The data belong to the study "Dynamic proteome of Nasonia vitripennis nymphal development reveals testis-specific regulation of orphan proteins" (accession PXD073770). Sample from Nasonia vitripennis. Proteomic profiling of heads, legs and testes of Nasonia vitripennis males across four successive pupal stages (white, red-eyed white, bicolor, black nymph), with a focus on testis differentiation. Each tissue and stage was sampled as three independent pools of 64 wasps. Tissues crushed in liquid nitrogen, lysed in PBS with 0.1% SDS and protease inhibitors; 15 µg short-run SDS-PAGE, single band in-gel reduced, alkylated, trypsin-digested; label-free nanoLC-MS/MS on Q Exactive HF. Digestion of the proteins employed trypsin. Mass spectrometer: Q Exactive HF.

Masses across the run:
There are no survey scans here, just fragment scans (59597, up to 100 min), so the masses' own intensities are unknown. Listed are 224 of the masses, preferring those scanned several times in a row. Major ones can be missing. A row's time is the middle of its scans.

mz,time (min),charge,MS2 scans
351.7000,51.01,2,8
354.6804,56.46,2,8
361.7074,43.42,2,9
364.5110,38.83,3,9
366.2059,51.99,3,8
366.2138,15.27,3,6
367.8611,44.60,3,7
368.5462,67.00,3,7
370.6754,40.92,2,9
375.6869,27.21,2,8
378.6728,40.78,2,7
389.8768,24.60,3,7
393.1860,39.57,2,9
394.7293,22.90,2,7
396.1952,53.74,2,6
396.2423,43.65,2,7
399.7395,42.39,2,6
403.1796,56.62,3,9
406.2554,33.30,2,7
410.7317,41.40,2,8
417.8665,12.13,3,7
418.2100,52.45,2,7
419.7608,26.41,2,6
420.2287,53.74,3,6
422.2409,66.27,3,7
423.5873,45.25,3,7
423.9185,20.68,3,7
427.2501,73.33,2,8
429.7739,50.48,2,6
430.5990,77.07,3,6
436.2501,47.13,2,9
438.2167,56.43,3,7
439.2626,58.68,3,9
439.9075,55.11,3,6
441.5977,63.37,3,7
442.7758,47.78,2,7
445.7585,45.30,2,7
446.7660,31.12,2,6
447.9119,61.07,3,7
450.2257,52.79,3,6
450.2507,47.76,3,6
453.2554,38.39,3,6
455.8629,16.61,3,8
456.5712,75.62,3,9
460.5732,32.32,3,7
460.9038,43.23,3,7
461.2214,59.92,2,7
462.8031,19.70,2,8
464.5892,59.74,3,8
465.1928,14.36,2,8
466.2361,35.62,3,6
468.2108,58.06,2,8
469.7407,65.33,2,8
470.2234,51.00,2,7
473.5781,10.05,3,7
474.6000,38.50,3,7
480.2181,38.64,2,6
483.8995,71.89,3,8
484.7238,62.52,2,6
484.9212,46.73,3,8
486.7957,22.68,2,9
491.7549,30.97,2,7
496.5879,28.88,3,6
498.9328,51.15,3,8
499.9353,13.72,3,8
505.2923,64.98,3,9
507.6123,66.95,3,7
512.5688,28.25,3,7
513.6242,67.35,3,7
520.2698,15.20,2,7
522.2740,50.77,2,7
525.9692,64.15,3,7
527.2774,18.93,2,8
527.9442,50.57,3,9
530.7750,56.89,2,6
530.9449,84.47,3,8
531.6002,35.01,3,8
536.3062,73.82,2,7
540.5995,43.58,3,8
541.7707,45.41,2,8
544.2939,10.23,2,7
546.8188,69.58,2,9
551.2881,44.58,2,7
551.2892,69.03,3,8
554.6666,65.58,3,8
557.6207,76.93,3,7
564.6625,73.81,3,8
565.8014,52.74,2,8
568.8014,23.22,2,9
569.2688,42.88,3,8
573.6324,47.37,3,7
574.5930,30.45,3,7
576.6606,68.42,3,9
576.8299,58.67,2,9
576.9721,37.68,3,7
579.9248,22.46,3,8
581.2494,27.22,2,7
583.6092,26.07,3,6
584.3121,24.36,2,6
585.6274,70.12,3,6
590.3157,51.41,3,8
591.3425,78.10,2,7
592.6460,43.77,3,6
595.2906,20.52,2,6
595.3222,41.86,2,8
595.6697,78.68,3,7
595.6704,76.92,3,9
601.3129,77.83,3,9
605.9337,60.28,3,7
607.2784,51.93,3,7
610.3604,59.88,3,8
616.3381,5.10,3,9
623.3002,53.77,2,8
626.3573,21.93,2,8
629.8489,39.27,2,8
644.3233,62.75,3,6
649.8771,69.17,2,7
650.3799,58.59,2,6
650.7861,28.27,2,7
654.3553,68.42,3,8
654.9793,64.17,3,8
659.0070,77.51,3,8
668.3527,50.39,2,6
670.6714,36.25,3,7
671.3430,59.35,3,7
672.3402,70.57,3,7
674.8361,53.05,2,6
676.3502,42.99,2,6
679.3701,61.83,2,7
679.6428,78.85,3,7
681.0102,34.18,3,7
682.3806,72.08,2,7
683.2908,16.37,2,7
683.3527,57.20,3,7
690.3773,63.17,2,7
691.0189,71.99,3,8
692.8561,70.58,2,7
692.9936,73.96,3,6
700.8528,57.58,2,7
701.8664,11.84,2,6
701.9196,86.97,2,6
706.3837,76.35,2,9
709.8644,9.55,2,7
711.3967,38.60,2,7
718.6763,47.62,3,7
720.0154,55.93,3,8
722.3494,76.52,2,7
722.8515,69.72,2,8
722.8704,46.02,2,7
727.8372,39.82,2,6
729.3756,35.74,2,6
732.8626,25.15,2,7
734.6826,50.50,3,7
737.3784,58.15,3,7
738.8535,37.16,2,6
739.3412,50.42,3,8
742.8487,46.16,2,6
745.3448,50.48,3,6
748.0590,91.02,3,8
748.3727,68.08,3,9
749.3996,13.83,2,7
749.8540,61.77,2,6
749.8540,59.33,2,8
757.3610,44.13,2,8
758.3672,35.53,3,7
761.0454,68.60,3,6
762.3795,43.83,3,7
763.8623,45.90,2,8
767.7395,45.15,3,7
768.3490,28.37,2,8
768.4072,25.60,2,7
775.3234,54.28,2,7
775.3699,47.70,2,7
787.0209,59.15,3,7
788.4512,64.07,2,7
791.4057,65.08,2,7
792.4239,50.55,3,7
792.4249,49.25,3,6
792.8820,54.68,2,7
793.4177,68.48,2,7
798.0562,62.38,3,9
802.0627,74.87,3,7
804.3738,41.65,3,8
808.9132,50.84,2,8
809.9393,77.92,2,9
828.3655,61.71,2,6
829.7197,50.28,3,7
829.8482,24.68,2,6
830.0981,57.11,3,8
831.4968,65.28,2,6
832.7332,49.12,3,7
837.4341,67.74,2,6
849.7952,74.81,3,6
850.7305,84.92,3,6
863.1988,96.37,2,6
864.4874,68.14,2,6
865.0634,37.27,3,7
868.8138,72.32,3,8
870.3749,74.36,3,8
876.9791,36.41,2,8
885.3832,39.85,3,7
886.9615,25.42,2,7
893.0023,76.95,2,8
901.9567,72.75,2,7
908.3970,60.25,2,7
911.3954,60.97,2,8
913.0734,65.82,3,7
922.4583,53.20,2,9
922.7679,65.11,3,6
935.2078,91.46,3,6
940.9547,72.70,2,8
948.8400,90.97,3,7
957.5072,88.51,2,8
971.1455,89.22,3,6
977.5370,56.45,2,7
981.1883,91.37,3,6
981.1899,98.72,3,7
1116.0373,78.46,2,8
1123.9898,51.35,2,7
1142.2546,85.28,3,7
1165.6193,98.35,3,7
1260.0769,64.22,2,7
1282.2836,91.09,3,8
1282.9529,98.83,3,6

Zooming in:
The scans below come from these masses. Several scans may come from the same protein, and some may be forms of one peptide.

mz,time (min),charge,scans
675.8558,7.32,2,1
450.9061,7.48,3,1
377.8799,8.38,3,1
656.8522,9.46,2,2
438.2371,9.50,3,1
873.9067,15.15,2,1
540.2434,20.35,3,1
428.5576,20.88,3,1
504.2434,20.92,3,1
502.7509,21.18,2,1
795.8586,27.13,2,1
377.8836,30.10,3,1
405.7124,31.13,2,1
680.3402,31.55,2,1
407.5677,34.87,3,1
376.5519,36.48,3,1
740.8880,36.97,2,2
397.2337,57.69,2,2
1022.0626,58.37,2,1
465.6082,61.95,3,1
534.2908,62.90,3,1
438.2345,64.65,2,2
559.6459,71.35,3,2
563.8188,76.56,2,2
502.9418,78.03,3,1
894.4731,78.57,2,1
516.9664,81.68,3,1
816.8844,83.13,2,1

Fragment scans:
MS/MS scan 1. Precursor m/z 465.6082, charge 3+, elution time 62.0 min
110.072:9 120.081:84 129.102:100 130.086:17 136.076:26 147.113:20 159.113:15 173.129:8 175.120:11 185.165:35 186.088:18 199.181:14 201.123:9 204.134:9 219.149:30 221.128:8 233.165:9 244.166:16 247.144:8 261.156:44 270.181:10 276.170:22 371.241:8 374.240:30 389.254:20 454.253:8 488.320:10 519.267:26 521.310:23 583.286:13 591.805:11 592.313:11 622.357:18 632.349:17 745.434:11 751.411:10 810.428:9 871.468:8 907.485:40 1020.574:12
First choice: VFKLPSTTFIGGK
Confidence: secure, 99%
Protein: 2-oxoglutarate dehydrogenase complex component E1 (A0A7M7QUE5)
Interpreted peaks:
y1	147.113
y2	204.134
y3	261.156
y4	374.240
y5	521.310
y6	622.357
y8	810.428
y9	907.485
y9(2+)	454.253
y10	1020.574
b2	247.144
b4	488.320
y1-H2O	129.102
y1-NH3	130.086
a2	219.149
FK internal	276.170
FKL internal	389.254
F immonium	120.081

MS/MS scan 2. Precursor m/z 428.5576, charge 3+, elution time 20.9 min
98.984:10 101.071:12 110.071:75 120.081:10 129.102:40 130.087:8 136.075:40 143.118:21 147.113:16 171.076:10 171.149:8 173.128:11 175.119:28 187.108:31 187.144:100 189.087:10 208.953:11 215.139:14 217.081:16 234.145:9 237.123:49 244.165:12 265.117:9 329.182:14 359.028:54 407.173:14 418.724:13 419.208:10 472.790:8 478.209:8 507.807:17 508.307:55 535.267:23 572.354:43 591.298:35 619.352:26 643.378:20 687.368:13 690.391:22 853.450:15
First choice: TDLVHTHYAAR
Confidence: uncertain, 40%
Alternatives: KKWNFTEDSK selected as M+1 - outside chance, 15%
More than one peptide fits the precursor and some of the fragments.
Protein: 2-oxoglutarate dehydrogenase complex component E1 (A0A7M7QUE5), if the peptide is right
Interpreted peaks (top candidate):
y1	175.119
b2	217.081
y7-H2O(2+)	419.208
a2	189.087
H immonium	110.071
Y immonium	136.075

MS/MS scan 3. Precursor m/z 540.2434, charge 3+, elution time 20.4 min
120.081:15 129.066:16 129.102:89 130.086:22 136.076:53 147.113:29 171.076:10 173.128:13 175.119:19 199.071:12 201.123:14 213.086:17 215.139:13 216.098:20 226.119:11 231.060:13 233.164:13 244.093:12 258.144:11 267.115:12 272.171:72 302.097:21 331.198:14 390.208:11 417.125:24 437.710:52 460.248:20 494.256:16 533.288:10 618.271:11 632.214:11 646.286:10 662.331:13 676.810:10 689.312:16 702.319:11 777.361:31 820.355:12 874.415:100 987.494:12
First choice: TNDDADLPDEEKEK
Confidence: secure, 99%
Protein: Hsp90 co-chaperone Cdc37 (A0A7M7QWB7)
Interpreted peaks:
y1	147.113
y4	533.288
y5	662.331
y6	777.361
y7	874.415
y7(2+)	437.710
y8	987.494
y8(2+)	494.256
y12(2+)	702.319
b2	216.098
b6	632.214
y1-H2O	129.102
y1-NH3	130.086
y2-H2O	258.144
b2-NH3	199.071
DDA internal	302.097
DDAD internal	417.125

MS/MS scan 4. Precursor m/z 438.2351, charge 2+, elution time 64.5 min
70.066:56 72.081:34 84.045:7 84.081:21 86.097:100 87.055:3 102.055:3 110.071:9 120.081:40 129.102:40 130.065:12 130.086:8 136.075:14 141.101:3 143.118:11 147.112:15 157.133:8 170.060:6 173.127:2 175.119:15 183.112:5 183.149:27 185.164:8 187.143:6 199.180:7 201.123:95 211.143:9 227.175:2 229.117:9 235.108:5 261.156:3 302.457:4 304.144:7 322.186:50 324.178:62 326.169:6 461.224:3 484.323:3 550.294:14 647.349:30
First choice: DIPIDFR
Confidence: probable, 90%
Protein: Indole-3-acetaldehyde oxidase (A0A7M7HAK7)
Interpreted peaks:
y1	175.119
y2	322.186
y4	550.294
y5	647.349
y5(2+)	324.178
b2	229.117
b3	326.169
a2	201.123
IP-CO internal	183.149
IP internal	211.143
P immonium	70.066
L/I immonium	86.097
F immonium	120.081

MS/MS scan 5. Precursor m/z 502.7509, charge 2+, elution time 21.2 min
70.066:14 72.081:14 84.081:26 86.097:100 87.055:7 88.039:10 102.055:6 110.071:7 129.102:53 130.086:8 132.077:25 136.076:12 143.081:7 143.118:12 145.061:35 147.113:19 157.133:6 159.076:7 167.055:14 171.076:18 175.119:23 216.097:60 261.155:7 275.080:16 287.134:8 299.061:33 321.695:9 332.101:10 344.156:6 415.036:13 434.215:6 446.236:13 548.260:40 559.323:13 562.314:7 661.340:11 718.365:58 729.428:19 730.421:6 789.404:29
First choice: SGAAGINC(+57.02)VR
Confidence: secure, 99%
Protein: Enhancer of mRNA-decapping protein 3 (100115104, A0A7M7IW30)
Interpreted peaks:
y1	175.119
y3	434.215
y4	548.260
y5	661.340
y6	718.365
y7	789.404
b2	145.061
b3	216.097
b4	287.134
b5	344.156
AA internal	143.081
V immonium	72.081
L/I immonium	86.097
N immonium	87.055
Likely also present: NC(+57.02)GIINANK [z=2] - y1 147.113, y2 261.155, b2 275.080, b3 332.101, y4 446.236, y5 559.323, y7 729.428

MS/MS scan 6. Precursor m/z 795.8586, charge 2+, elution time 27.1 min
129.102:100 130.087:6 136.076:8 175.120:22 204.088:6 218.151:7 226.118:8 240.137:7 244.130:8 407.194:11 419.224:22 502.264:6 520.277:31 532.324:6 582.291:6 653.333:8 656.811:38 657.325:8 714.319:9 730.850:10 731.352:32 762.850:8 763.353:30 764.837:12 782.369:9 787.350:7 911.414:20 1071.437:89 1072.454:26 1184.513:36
First choice: YDKIC(+57.02)EEAYSNAK
Confidence: secure, 99%
Protein: 2-oxoglutarate dehydrogenase complex component E1 (A0A7M7QUE5)
Interpreted peaks:
y2	218.151
y4	419.224
y5	582.291
y6	653.333
y7	782.369
y8	911.414
y9	1071.437
y10	1184.513
y11(2+)	656.811
y12(2+)	714.319
b3	407.194
b4	520.277
y1-H2O	129.102
y1-NH3	130.087
b4-H2O	502.264
p-NH3(2+)	787.350
DK internal	244.130
Y immonium	136.076

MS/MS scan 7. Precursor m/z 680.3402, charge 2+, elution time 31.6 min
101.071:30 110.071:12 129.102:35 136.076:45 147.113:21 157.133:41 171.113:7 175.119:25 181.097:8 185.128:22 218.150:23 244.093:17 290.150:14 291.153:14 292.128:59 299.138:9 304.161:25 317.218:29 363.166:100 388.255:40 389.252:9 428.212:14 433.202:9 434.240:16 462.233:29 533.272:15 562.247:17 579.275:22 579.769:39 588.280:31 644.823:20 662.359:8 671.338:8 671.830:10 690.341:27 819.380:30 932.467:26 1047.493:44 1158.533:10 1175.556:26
First choice: ALQDLEKEEER
Confidence: secure, 99%
Protein: Hsp90 co-chaperone Cdc37 (A0A7M7QWB7)
Interpreted peaks:
y1	175.119
y2	304.161
y3	433.202
y4	562.247
y5	690.341
y6	819.380
y7	932.467
y8	1047.493
y9	1175.556
y9(2+)	588.280
y10(2+)	644.823
b2	185.128
b4	428.212
y9-NH3	1158.533
y9-H2O(2+)	579.275
y9-NH3(2+)	579.769
a2	157.133
p-H2O(2+)	671.338
p-NH3(2+)	671.830
QD internal	244.093
Q immonium	101.071

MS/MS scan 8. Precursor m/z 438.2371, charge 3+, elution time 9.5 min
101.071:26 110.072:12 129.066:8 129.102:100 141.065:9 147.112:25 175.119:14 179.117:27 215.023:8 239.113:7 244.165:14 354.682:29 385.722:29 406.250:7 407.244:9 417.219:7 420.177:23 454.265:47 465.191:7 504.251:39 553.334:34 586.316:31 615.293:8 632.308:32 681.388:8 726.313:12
First choice: KPEVVQQSQNR
Confidence: secure, 99%
Protein: Enhancer of mRNA-decapping protein 3 (100115104, A0A7M7IW30)
Interpreted peaks:
y1	175.119
y3	417.219
y4	504.251
y5	632.308
b4	454.265
b5	553.334
b6	681.388
Q immonium	101.071

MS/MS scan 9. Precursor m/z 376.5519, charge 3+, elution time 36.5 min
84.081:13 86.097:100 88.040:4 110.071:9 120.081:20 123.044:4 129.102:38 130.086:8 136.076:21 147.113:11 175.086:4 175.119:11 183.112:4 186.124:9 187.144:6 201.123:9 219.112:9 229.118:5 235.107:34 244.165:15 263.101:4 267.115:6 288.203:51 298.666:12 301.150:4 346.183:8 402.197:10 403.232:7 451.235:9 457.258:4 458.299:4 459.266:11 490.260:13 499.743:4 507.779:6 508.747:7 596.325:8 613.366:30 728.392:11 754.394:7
First choice: ITGKDPLDIR
Confidence: secure, 99%
Protein: Indole-3-acetaldehyde oxidase (A0A7M7HAK7)
Interpreted peaks:
y1	175.119
y2	288.203
y3	403.232
y5	613.366
y6	728.392
y8(2+)	457.258
y9(2+)	507.779
a2	187.144
a3	244.165
GK internal	186.124
GKD internal	301.150
TGKD internal	402.197
K-NH3 immonium	84.081
L/I immonium	86.097
D immonium	88.040
Likely also present: IDFGTHINGR [z=3] - b2 229.118, y3 346.183, y4 459.266, y5 596.325, y7 754.394

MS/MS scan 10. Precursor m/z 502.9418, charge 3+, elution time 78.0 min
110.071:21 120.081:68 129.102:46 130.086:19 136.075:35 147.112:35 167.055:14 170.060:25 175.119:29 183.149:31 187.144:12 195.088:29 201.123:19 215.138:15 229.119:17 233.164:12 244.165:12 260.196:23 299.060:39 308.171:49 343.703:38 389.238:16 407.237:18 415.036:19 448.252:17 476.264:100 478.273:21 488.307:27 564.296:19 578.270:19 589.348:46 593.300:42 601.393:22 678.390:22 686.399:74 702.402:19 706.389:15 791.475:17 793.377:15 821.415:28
First choice: GHLVADLDPLGIMR
Confidence: secure, 99%
Protein: 2-oxoglutarate dehydrogenase complex component E1 (A0A7M7QUE5)
Interpreted peaks:
y1	175.119
y4	476.264
y5	589.348
y6	686.399
y6(2+)	343.703
b2	195.088
b3	308.171
b4	407.237
b5	478.273
b6	593.300
b7	706.389
b8	821.415
a7	678.390
DL-CO internal	201.123
DL internal	229.119
H immonium	110.071
Likely also present: LHDALDQLLVLEK [z=3] - y1 147.112, y3 389.238, y4 488.307, y5 601.393, b7 793.377

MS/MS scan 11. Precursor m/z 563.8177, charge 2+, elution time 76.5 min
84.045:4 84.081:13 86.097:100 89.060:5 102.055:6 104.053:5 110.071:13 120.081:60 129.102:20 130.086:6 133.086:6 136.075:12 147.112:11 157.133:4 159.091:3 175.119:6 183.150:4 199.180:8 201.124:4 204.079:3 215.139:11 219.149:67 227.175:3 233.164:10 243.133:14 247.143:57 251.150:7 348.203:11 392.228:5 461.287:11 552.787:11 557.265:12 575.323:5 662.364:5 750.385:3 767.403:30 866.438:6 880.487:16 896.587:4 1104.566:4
First choice: FVIPLHLNSS
Confidence: probable, 90%
Protein: Enhancer of mRNA-decapping protein 3 (100115104, A0A7M7IW30)
Interpreted peaks:
y5	557.265
y7	767.403
y8	880.487
b2	247.143
y7-NH3	750.385
a2	219.149
LH internal	251.150
PLH internal	348.203
IPLH internal	461.287
PLHLNS internal	662.364
L/I immonium	86.097
H immonium	110.071
F immonium	120.081

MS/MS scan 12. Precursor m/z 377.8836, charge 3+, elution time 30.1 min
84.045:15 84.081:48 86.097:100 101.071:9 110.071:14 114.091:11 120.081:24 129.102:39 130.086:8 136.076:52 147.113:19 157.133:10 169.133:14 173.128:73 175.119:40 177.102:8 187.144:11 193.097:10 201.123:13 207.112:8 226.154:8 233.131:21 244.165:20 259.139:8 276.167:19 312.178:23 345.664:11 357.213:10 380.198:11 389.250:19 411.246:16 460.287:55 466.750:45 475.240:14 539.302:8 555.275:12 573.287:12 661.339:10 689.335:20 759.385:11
First choice: KLDDTVAITR
Confidence: secure, 99%
Protein: 2-oxoglutarate dehydrogenase complex component E1 (A0A7M7QUE5)
Interpreted peaks:
y1	175.119
y2	276.167
y3	389.250
y4	460.287
b3	357.213
b5	573.287
y2-NH3	259.139
b5-H2O	555.275
K-NH3 immonium	84.081
L/I immonium	86.097

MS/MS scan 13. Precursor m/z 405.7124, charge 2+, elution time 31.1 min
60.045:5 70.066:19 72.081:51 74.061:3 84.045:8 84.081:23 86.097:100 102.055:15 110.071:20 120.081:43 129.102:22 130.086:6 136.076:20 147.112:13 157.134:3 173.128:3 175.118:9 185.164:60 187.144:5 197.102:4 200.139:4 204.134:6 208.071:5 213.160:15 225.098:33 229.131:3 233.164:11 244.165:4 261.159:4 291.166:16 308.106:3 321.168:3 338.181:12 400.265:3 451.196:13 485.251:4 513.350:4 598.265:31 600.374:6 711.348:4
First choice: VLFC(+57.02)SGK
Confidence: secure, 99%
Protein: 2-oxoglutarate dehydrogenase complex component E1 (A0A7M7QUE5)
Interpreted peaks:
y1	147.112
y2	204.134
y3	291.166
y4	451.196
y5	598.265
y6	711.348
b2	213.160
y1-H2O	129.102
y1-NH3	130.086
a2	185.164
LF-CO internal	233.164
LF internal	261.159
FC(+57.02) internal	308.106
S immonium	60.045
V immonium	72.081
K-NH3 immonium	84.081
L/I immonium	86.097
F immonium	120.081
Likely also present: SHIFESLRPK [z=3] - b2 225.098, y2 244.165, b3 338.181, y3 400.265, b4 485.251, y4 513.350

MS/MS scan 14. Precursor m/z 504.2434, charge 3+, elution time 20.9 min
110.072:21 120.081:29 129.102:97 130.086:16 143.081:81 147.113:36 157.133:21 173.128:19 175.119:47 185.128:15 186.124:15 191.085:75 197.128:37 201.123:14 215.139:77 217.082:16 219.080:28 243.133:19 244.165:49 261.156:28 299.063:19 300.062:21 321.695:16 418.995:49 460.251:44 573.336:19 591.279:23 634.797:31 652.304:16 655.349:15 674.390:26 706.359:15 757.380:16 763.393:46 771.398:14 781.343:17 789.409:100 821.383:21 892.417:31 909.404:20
First choice: ELSSGKQEFNTDR
Confidence: secure, 99%
Protein: Indole-3-acetaldehyde oxidase (A0A7M7HAK7)
Interpreted peaks:
y1	175.119
y5	652.304
y6	781.343
y7	909.404
y10(2+)	591.279
y11(2+)	634.797
b2	243.133
a2	215.139
F immonium	120.081

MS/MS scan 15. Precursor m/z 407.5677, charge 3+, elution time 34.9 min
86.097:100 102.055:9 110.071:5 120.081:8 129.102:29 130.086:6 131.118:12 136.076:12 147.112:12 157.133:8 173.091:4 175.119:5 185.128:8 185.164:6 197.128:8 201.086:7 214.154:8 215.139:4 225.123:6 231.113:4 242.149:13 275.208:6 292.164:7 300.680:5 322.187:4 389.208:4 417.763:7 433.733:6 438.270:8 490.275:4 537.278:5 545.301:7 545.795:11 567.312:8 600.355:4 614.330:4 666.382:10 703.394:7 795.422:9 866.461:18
First choice: IQIAEVEYKK
Confidence: secure, 99%
Protein: Hsp90 co-chaperone Cdc37 (A0A7M7QWB7)
Interpreted peaks:
y1	147.112
y2	275.208
y3	438.270
y4	567.312
y5	666.382
y6	795.422
y7	866.461
y7(2+)	433.733
y8(2+)	490.275
b2	242.149
y1-H2O	129.102
y1-NH3	130.086
y6-H2O(2+)	389.208
y9-H2O(2+)	545.301
y9-NH3(2+)	545.795
b2-NH3	225.123
a2	214.154
IA-CO internal	157.133
AE-CO internal	173.091
IA internal	185.128
AE internal	201.086
YK internal	292.164
L/I immonium	86.097
E immonium	102.055
Y immonium	136.076

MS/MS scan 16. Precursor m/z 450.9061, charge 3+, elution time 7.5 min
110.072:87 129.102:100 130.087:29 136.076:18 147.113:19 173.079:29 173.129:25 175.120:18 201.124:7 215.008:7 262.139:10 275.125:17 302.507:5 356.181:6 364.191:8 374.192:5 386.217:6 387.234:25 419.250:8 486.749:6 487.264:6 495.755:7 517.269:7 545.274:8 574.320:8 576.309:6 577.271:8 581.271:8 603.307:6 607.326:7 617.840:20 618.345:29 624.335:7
First choice: HHVLHHQTVDK
Confidence: secure, 99%
Protein: 2-oxoglutarate dehydrogenase complex component E1 (A0A7M7QUE5)
Interpreted peaks:
y1	147.113
y2	262.139
y6(2+)	364.191
y10(2+)	607.326
b2	275.125
b3	374.192
b5	624.335
b8(2+)	495.755
y1-H2O	129.102
y1-NH3	130.087
b3-H2O	356.181
b8-H2O(2+)	486.749
H immonium	110.072

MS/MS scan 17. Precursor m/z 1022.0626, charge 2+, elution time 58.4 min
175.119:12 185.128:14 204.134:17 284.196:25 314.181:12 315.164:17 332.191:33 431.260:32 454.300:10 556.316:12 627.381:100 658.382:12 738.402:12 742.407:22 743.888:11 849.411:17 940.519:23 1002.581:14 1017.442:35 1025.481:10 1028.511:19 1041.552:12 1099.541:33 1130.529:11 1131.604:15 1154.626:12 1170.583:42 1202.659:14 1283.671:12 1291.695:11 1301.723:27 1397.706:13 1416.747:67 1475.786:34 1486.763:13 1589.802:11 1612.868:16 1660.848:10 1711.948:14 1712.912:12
First choice: LAVVANPSHLEAVDPVVQGK
Confidence: secure, 99%
Protein: 2-oxoglutarate dehydrogenase complex component E1 (A0A7M7QUE5)
Interpreted peaks:
y2	204.134
y3	332.191
y4	431.260
y6	627.381
y7	742.407
y10	1041.552
y11	1154.626
y12	1291.695
y14	1475.786
y14(2+)	738.402
y15	1589.802
y16	1660.848
b2	185.128
b3	284.196
b5	454.300
b10	1002.581
b11	1131.604
b12	1202.659
b13	1301.723
b14	1416.747
b16	1612.868
b17	1711.948
y3-H2O	314.181
y3-NH3	315.164

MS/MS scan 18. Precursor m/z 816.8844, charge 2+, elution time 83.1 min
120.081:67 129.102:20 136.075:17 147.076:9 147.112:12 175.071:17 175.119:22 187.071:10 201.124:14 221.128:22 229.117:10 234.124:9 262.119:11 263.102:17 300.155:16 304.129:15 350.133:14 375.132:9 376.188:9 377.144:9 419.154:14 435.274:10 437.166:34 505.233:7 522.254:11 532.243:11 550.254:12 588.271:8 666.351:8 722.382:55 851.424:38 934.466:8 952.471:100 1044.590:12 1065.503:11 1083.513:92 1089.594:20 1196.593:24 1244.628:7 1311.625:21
First choice: SSFDLMTEGTEFLR
Confidence: secure, 99%
Protein: 2-oxoglutarate dehydrogenase complex component E1 (A0A7M7QUE5)
Interpreted peaks:
y1	175.119
y3	435.274
y6	722.382
y7	851.424
y8	952.471
y9	1083.513
y10	1196.593
y11	1311.625
b2	175.071
b4	437.166
b5	550.254
y8-H2O	934.466
y9-H2O	1065.503
b3-H2O	304.129
b4-H2O	419.154
b5-H2O	532.243
a2	147.076
a5	522.254
EG internal	187.071
DL-CO internal	201.124
DL internal	229.117
FD internal	263.102
SFD internal	350.133
FDL internal	376.188
F immonium	120.081

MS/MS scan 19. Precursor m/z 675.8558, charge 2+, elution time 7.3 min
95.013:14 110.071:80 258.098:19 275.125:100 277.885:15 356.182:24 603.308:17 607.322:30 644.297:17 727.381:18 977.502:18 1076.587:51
First choice: HHVLHHQTVDK
Confidence: probable, 90%
Protein: 2-oxoglutarate dehydrogenase complex component E1 (A0A7M7QUE5)
Interpreted peaks:
y6	727.381
y8	977.502
y9	1076.587
y10(2+)	607.322
b2	275.125
b3-H2O	356.182
H immonium	110.071

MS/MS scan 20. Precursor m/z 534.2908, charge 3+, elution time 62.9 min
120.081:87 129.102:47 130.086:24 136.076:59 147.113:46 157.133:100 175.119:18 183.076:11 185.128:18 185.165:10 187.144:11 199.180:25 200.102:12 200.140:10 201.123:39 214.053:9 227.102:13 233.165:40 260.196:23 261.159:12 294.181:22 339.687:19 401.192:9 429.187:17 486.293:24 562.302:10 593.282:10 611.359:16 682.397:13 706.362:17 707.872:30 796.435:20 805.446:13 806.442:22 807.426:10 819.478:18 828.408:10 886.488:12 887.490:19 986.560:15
First choice: AQNAHALVNAGFLFK
Confidence: secure, 99%
Protein: Indole-3-acetaldehyde oxidase (A0A7M7HAK7)
Interpreted peaks:
y1	147.113
y2	294.181
y5	611.359
y6	682.397
y7	796.435
b2	200.102
b6	593.282
b7	706.362
b8	805.446
y1-H2O	129.102
y1-NH3	130.086
b2-NH3	183.076
F immonium	120.081

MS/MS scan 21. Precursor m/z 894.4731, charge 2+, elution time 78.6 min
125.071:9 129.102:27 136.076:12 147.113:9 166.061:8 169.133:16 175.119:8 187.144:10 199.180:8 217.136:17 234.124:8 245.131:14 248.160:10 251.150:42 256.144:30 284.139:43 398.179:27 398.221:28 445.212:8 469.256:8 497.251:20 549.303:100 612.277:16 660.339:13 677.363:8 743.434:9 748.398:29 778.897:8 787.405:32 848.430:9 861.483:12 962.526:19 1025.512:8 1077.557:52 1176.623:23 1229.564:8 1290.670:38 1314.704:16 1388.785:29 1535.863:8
First choice: LTPWNVDTIAQPGFTK
Confidence: secure, 99%
Protein: Hsp90 co-chaperone Cdc37 (A0A7M7QWB7)
Interpreted peaks:
y1	147.113
y2	248.160
y5	549.303
y6	677.363
y7	748.398
y8	861.483
y9	962.526
y10	1077.557
y11	1176.623
y12	1290.670
y14(2+)	787.405
y1-H2O	129.102
y6-NH3	660.339
y14-NH3(2+)	778.897
a2	187.144
PW-CO internal	256.144
PW internal	284.139
PWN internal	398.179
PWNV internal	497.251
PWNVD internal	612.277

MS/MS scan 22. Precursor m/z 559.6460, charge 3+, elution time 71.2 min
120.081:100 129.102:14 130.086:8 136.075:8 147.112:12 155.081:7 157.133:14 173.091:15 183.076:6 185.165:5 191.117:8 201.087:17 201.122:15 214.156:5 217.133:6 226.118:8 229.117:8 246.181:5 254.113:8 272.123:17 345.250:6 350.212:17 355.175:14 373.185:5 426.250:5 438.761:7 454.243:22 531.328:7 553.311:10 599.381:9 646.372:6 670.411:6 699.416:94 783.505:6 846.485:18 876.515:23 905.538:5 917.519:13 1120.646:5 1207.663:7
First choice: VEQISPFPYDLIKK
Confidence: probable, 90%
Protein: 2-oxoglutarate dehydrogenase complex component E1 (A0A7M7QUE5)
Interpreted peaks:
y1	147.112
y7	876.515
y7(2+)	438.761
y10	1207.663
b2	229.117
y1-H2O	129.102
y1-NH3	130.086
a2	201.122
F immonium	120.081
Y immonium	136.075

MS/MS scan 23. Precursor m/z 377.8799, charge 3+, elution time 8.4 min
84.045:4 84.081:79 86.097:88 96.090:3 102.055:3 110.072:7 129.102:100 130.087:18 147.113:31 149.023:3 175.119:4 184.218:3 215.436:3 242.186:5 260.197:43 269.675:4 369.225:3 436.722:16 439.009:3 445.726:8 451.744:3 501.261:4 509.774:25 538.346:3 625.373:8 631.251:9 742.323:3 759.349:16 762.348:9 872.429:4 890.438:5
First choice: IKKEEEDLK
Confidence: secure, 99%
Protein: Hsp90 co-chaperone Cdc37 (A0A7M7QWB7)
Interpreted peaks:
y1	147.113
y2	260.197
y6	762.348
y7	890.438
y7(2+)	445.726
y8(2+)	509.774
b2	242.186
b7	872.429
b7(2+)	436.722
y1-H2O	129.102
y1-NH3	130.087
y8-NH3(2+)	501.261
E-H2O immonium	84.045
K-NH3 immonium	84.081
L/I immonium	86.097
E immonium	102.055

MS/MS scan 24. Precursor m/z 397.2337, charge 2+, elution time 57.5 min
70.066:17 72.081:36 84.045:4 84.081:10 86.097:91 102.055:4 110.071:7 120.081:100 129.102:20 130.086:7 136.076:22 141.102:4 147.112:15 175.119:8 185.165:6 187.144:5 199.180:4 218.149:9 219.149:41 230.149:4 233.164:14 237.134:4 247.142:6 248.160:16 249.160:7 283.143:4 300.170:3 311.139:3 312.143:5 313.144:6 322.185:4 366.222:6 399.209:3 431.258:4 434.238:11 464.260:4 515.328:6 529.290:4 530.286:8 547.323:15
First choice: no peptide assigned

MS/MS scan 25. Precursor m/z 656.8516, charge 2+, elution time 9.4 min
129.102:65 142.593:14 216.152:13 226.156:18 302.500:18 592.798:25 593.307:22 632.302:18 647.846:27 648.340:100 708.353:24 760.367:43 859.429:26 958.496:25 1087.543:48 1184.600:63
First choice: KPEVVQQSQNR
Confidence: secure, 99%
Protein: Enhancer of mRNA-decapping protein 3 (100115104, A0A7M7IW30)
Interpreted peaks:
y5	632.302
y6	760.367
y7	859.429
y8	958.496
y9	1087.543
y10	1184.600
y10(2+)	592.798
b2	226.156
p-H2O(2+)	647.846
p-NH3(2+)	648.340

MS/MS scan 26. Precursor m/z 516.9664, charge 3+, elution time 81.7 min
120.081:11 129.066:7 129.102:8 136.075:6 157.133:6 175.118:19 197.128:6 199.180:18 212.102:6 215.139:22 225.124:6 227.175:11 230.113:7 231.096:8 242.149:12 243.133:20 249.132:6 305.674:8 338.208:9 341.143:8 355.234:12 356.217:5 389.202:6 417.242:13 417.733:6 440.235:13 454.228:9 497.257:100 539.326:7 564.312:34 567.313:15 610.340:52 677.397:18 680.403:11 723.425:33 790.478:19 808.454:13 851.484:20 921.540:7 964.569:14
First choice: AGTEIILQLLGGAHR
Confidence: secure, 99%
Protein: Enhancer of mRNA-decapping protein 3 (100115104, A0A7M7IW30)
Interpreted peaks:
y1	175.118
y4	440.235
y5	497.257
y5(2+)	249.132
y6	610.340
y6(2+)	305.674
y7	723.425
y8	851.484
y9	964.569
y10(2+)	539.326
b2	129.066
b3	230.113
y8-NH3(2+)	417.733
b3-H2O	212.102
b4-H2O	341.143
b5-H2O	454.228
b6-H2O	567.313
b8-H2O	808.454
b9-H2O	921.540
II-CO internal	199.180
EI-CO internal	215.139
EI-H2O internal	225.124
II internal	227.175
TE internal	231.096
LQ internal	242.149
EI internal	243.133
EII-H2O internal	338.208
ILQ internal	355.234
EII internal	356.217

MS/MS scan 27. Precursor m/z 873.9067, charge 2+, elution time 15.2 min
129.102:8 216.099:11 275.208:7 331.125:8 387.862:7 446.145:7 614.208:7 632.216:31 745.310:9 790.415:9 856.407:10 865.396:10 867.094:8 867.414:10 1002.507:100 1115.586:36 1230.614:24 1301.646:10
Relative to scan 3, the neutral mass is about 128.09 Da heavier. Shared peaks include that scan's b2 and b6. Shifted by that mass: scan 3's y1 to 275.208 (y2 here), y5 to 790.415 (y6 here), y7 to 1002.507 (y8 here), y8 to 1115.586 (y9 here).
First choice: TNDDADLPDEEKEKK
Confidence: secure, 99%
Protein: Hsp90 co-chaperone Cdc37 (A0A7M7QWB7)
Interpreted peaks:
y2	275.208
y6	790.415
y8	1002.507
y9	1115.586
y10	1230.614
y11	1301.646
b2	216.099
b3	331.125
b4	446.145
b6	632.216
b7	745.310
y1-H2O	129.102
b6-H2O	614.208
p-NH3(2+)	865.396

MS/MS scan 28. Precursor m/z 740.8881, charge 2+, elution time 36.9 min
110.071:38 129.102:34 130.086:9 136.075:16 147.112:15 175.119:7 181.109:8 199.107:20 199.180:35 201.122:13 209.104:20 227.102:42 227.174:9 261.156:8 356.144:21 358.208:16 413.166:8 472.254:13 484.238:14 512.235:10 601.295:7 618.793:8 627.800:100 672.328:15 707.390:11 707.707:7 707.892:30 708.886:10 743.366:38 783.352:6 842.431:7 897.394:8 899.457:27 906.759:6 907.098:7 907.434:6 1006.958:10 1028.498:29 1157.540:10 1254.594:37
First choice: IIPEEGVAAENPNK
Confidence: secure, 99%
Protein: 2-oxoglutarate dehydrogenase complex component E1 (A0A7M7QUE5)
Interpreted peaks:
y1	147.112
y2	261.156
y3	358.208
y4	472.254
y5	601.295
y6	672.328
y7	743.366
y8	842.431
y9	899.457
y10	1028.498
y11	1157.540
y12	1254.594
y12(2+)	627.800
b2	227.174
y1-H2O	129.102
y1-NH3	130.086
y12-H2O(2+)	618.793
a2	199.180
PE-CO internal	199.107
PE internal	227.102
PEE internal	356.144
PEEG internal	413.166
PEEGV internal	512.235

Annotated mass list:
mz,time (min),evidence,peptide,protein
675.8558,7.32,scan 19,HHVLHHQTVDK,2-oxoglutarate dehydrogenase complex component E1 (A0A7M7QUE5)
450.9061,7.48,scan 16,HHVLHHQTVDK,2-oxoglutarate dehydrogenase complex component E1 (A0A7M7QUE5)
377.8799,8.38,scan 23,IKKEEEDLK,Hsp90 co-chaperone Cdc37 (A0A7M7QWB7)
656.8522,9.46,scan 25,KPEVVQQSQNR,Enhancer of mRNA-decapping protein 3 (A0A7M7IW30)
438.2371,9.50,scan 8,KPEVVQQSQNR,Enhancer of mRNA-decapping protein 3 (A0A7M7IW30)
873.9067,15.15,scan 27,TNDDADLPDEEKEKK,Hsp90 co-chaperone Cdc37 (A0A7M7QWB7)
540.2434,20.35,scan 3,TNDDADLPDEEKEK,Hsp90 co-chaperone Cdc37 (A0A7M7QWB7)
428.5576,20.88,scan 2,TDLVHTHYAAR (only a guess),"2-oxoglutarate dehydrogenase complex component E1 (A0A7M7QUE5), if the peptide is right"
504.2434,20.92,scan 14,ELSSGKQEFNTDR,Indole-3-acetaldehyde oxidase (A0A7M7HAK7)
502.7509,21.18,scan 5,SGAAGINC(+57.02)VR,Enhancer of mRNA-decapping protein 3 (A0A7M7IW30)
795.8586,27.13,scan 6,YDKIC(+57.02)EEAYSNAK,2-oxoglutarate dehydrogenase complex component E1 (A0A7M7QUE5)
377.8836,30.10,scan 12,KLDDTVAITR,2-oxoglutarate dehydrogenase complex component E1 (A0A7M7QUE5)
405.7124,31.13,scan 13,VLFC(+57.02)SGK,2-oxoglutarate dehydrogenase complex component E1 (A0A7M7QUE5)
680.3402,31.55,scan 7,ALQDLEKEEER,Hsp90 co-chaperone Cdc37 (A0A7M7QWB7)
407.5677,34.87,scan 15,IQIAEVEYKK,Hsp90 co-chaperone Cdc37 (A0A7M7QWB7)
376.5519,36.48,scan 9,ITGKDPLDIR,Indole-3-acetaldehyde oxidase (A0A7M7HAK7)
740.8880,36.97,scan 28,IIPEEGVAAENPNK,2-oxoglutarate dehydrogenase complex component E1 (A0A7M7QUE5)
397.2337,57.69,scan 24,unknown,-
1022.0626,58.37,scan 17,LAVVANPSHLEAVDPVVQGK,2-oxoglutarate dehydrogenase complex component E1 (A0A7M7QUE5)
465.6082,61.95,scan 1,VFKLPSTTFIGGK,2-oxoglutarate dehydrogenase complex component E1 (A0A7M7QUE5)
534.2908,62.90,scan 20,AQNAHALVNAGFLFK,Indole-3-acetaldehyde oxidase (A0A7M7HAK7)
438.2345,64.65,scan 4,DIPIDFR,Indole-3-acetaldehyde oxidase (A0A7M7HAK7)
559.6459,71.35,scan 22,VEQISPFPYDLIKK,2-oxoglutarate dehydrogenase complex component E1 (A0A7M7QUE5)
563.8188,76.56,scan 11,FVIPLHLNSS,Enhancer of mRNA-decapping protein 3 (A0A7M7IW30)
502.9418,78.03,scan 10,GHLVADLDPLGIMR,2-oxoglutarate dehydrogenase complex component E1 (A0A7M7QUE5)
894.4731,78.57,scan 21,LTPWNVDTIAQPGFTK,Hsp90 co-chaperone Cdc37 (A0A7M7QWB7)
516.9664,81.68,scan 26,AGTEIILQLLGGAHR,Enhancer of mRNA-decapping protein 3 (A0A7M7IW30)
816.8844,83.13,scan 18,SSFDLMTEGTEFLR,2-oxoglutarate dehydrogenase complex component E1 (A0A7M7QUE5)

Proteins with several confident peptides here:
- Scans 1, 6, 10, 12, 13, 16, 17, 18, 19, 22 and 28: 10 peptides of 2-oxoglutarate dehydrogenase complex component E1 (A0A7M7QUE5). These scans cover residues 154-167, 199-211, 381-400, 575-587, 699-709, 881-908, 912-918 and 931-954 of its 1027 residues. Scan 2 may belong here too.
- Scans 3, 7, 15, 21, 23 and 27: 6 peptides of Hsp90 co-chaperone Cdc37 (A0A7M7QWB7). These scans cover residues 87-106, 111-126, 136-150 and 244-253 of its 390 residues.
- Scans 4, 9, 14 and 20: 4 peptides of Indole-3-acetaldehyde oxidase (A0A7M7HAK7). These scans cover residues 425-439, 541-553, 924-933 and 1204-1210 of its 1286 residues.
- Scans 5, 8, 11, 25 and 26: 4 peptides of Enhancer of mRNA-decapping protein 3 (100115104, A0A7M7IW30). These scans cover residues 188-198, 272-286, 307-316 and 453-462 of its 462 residues.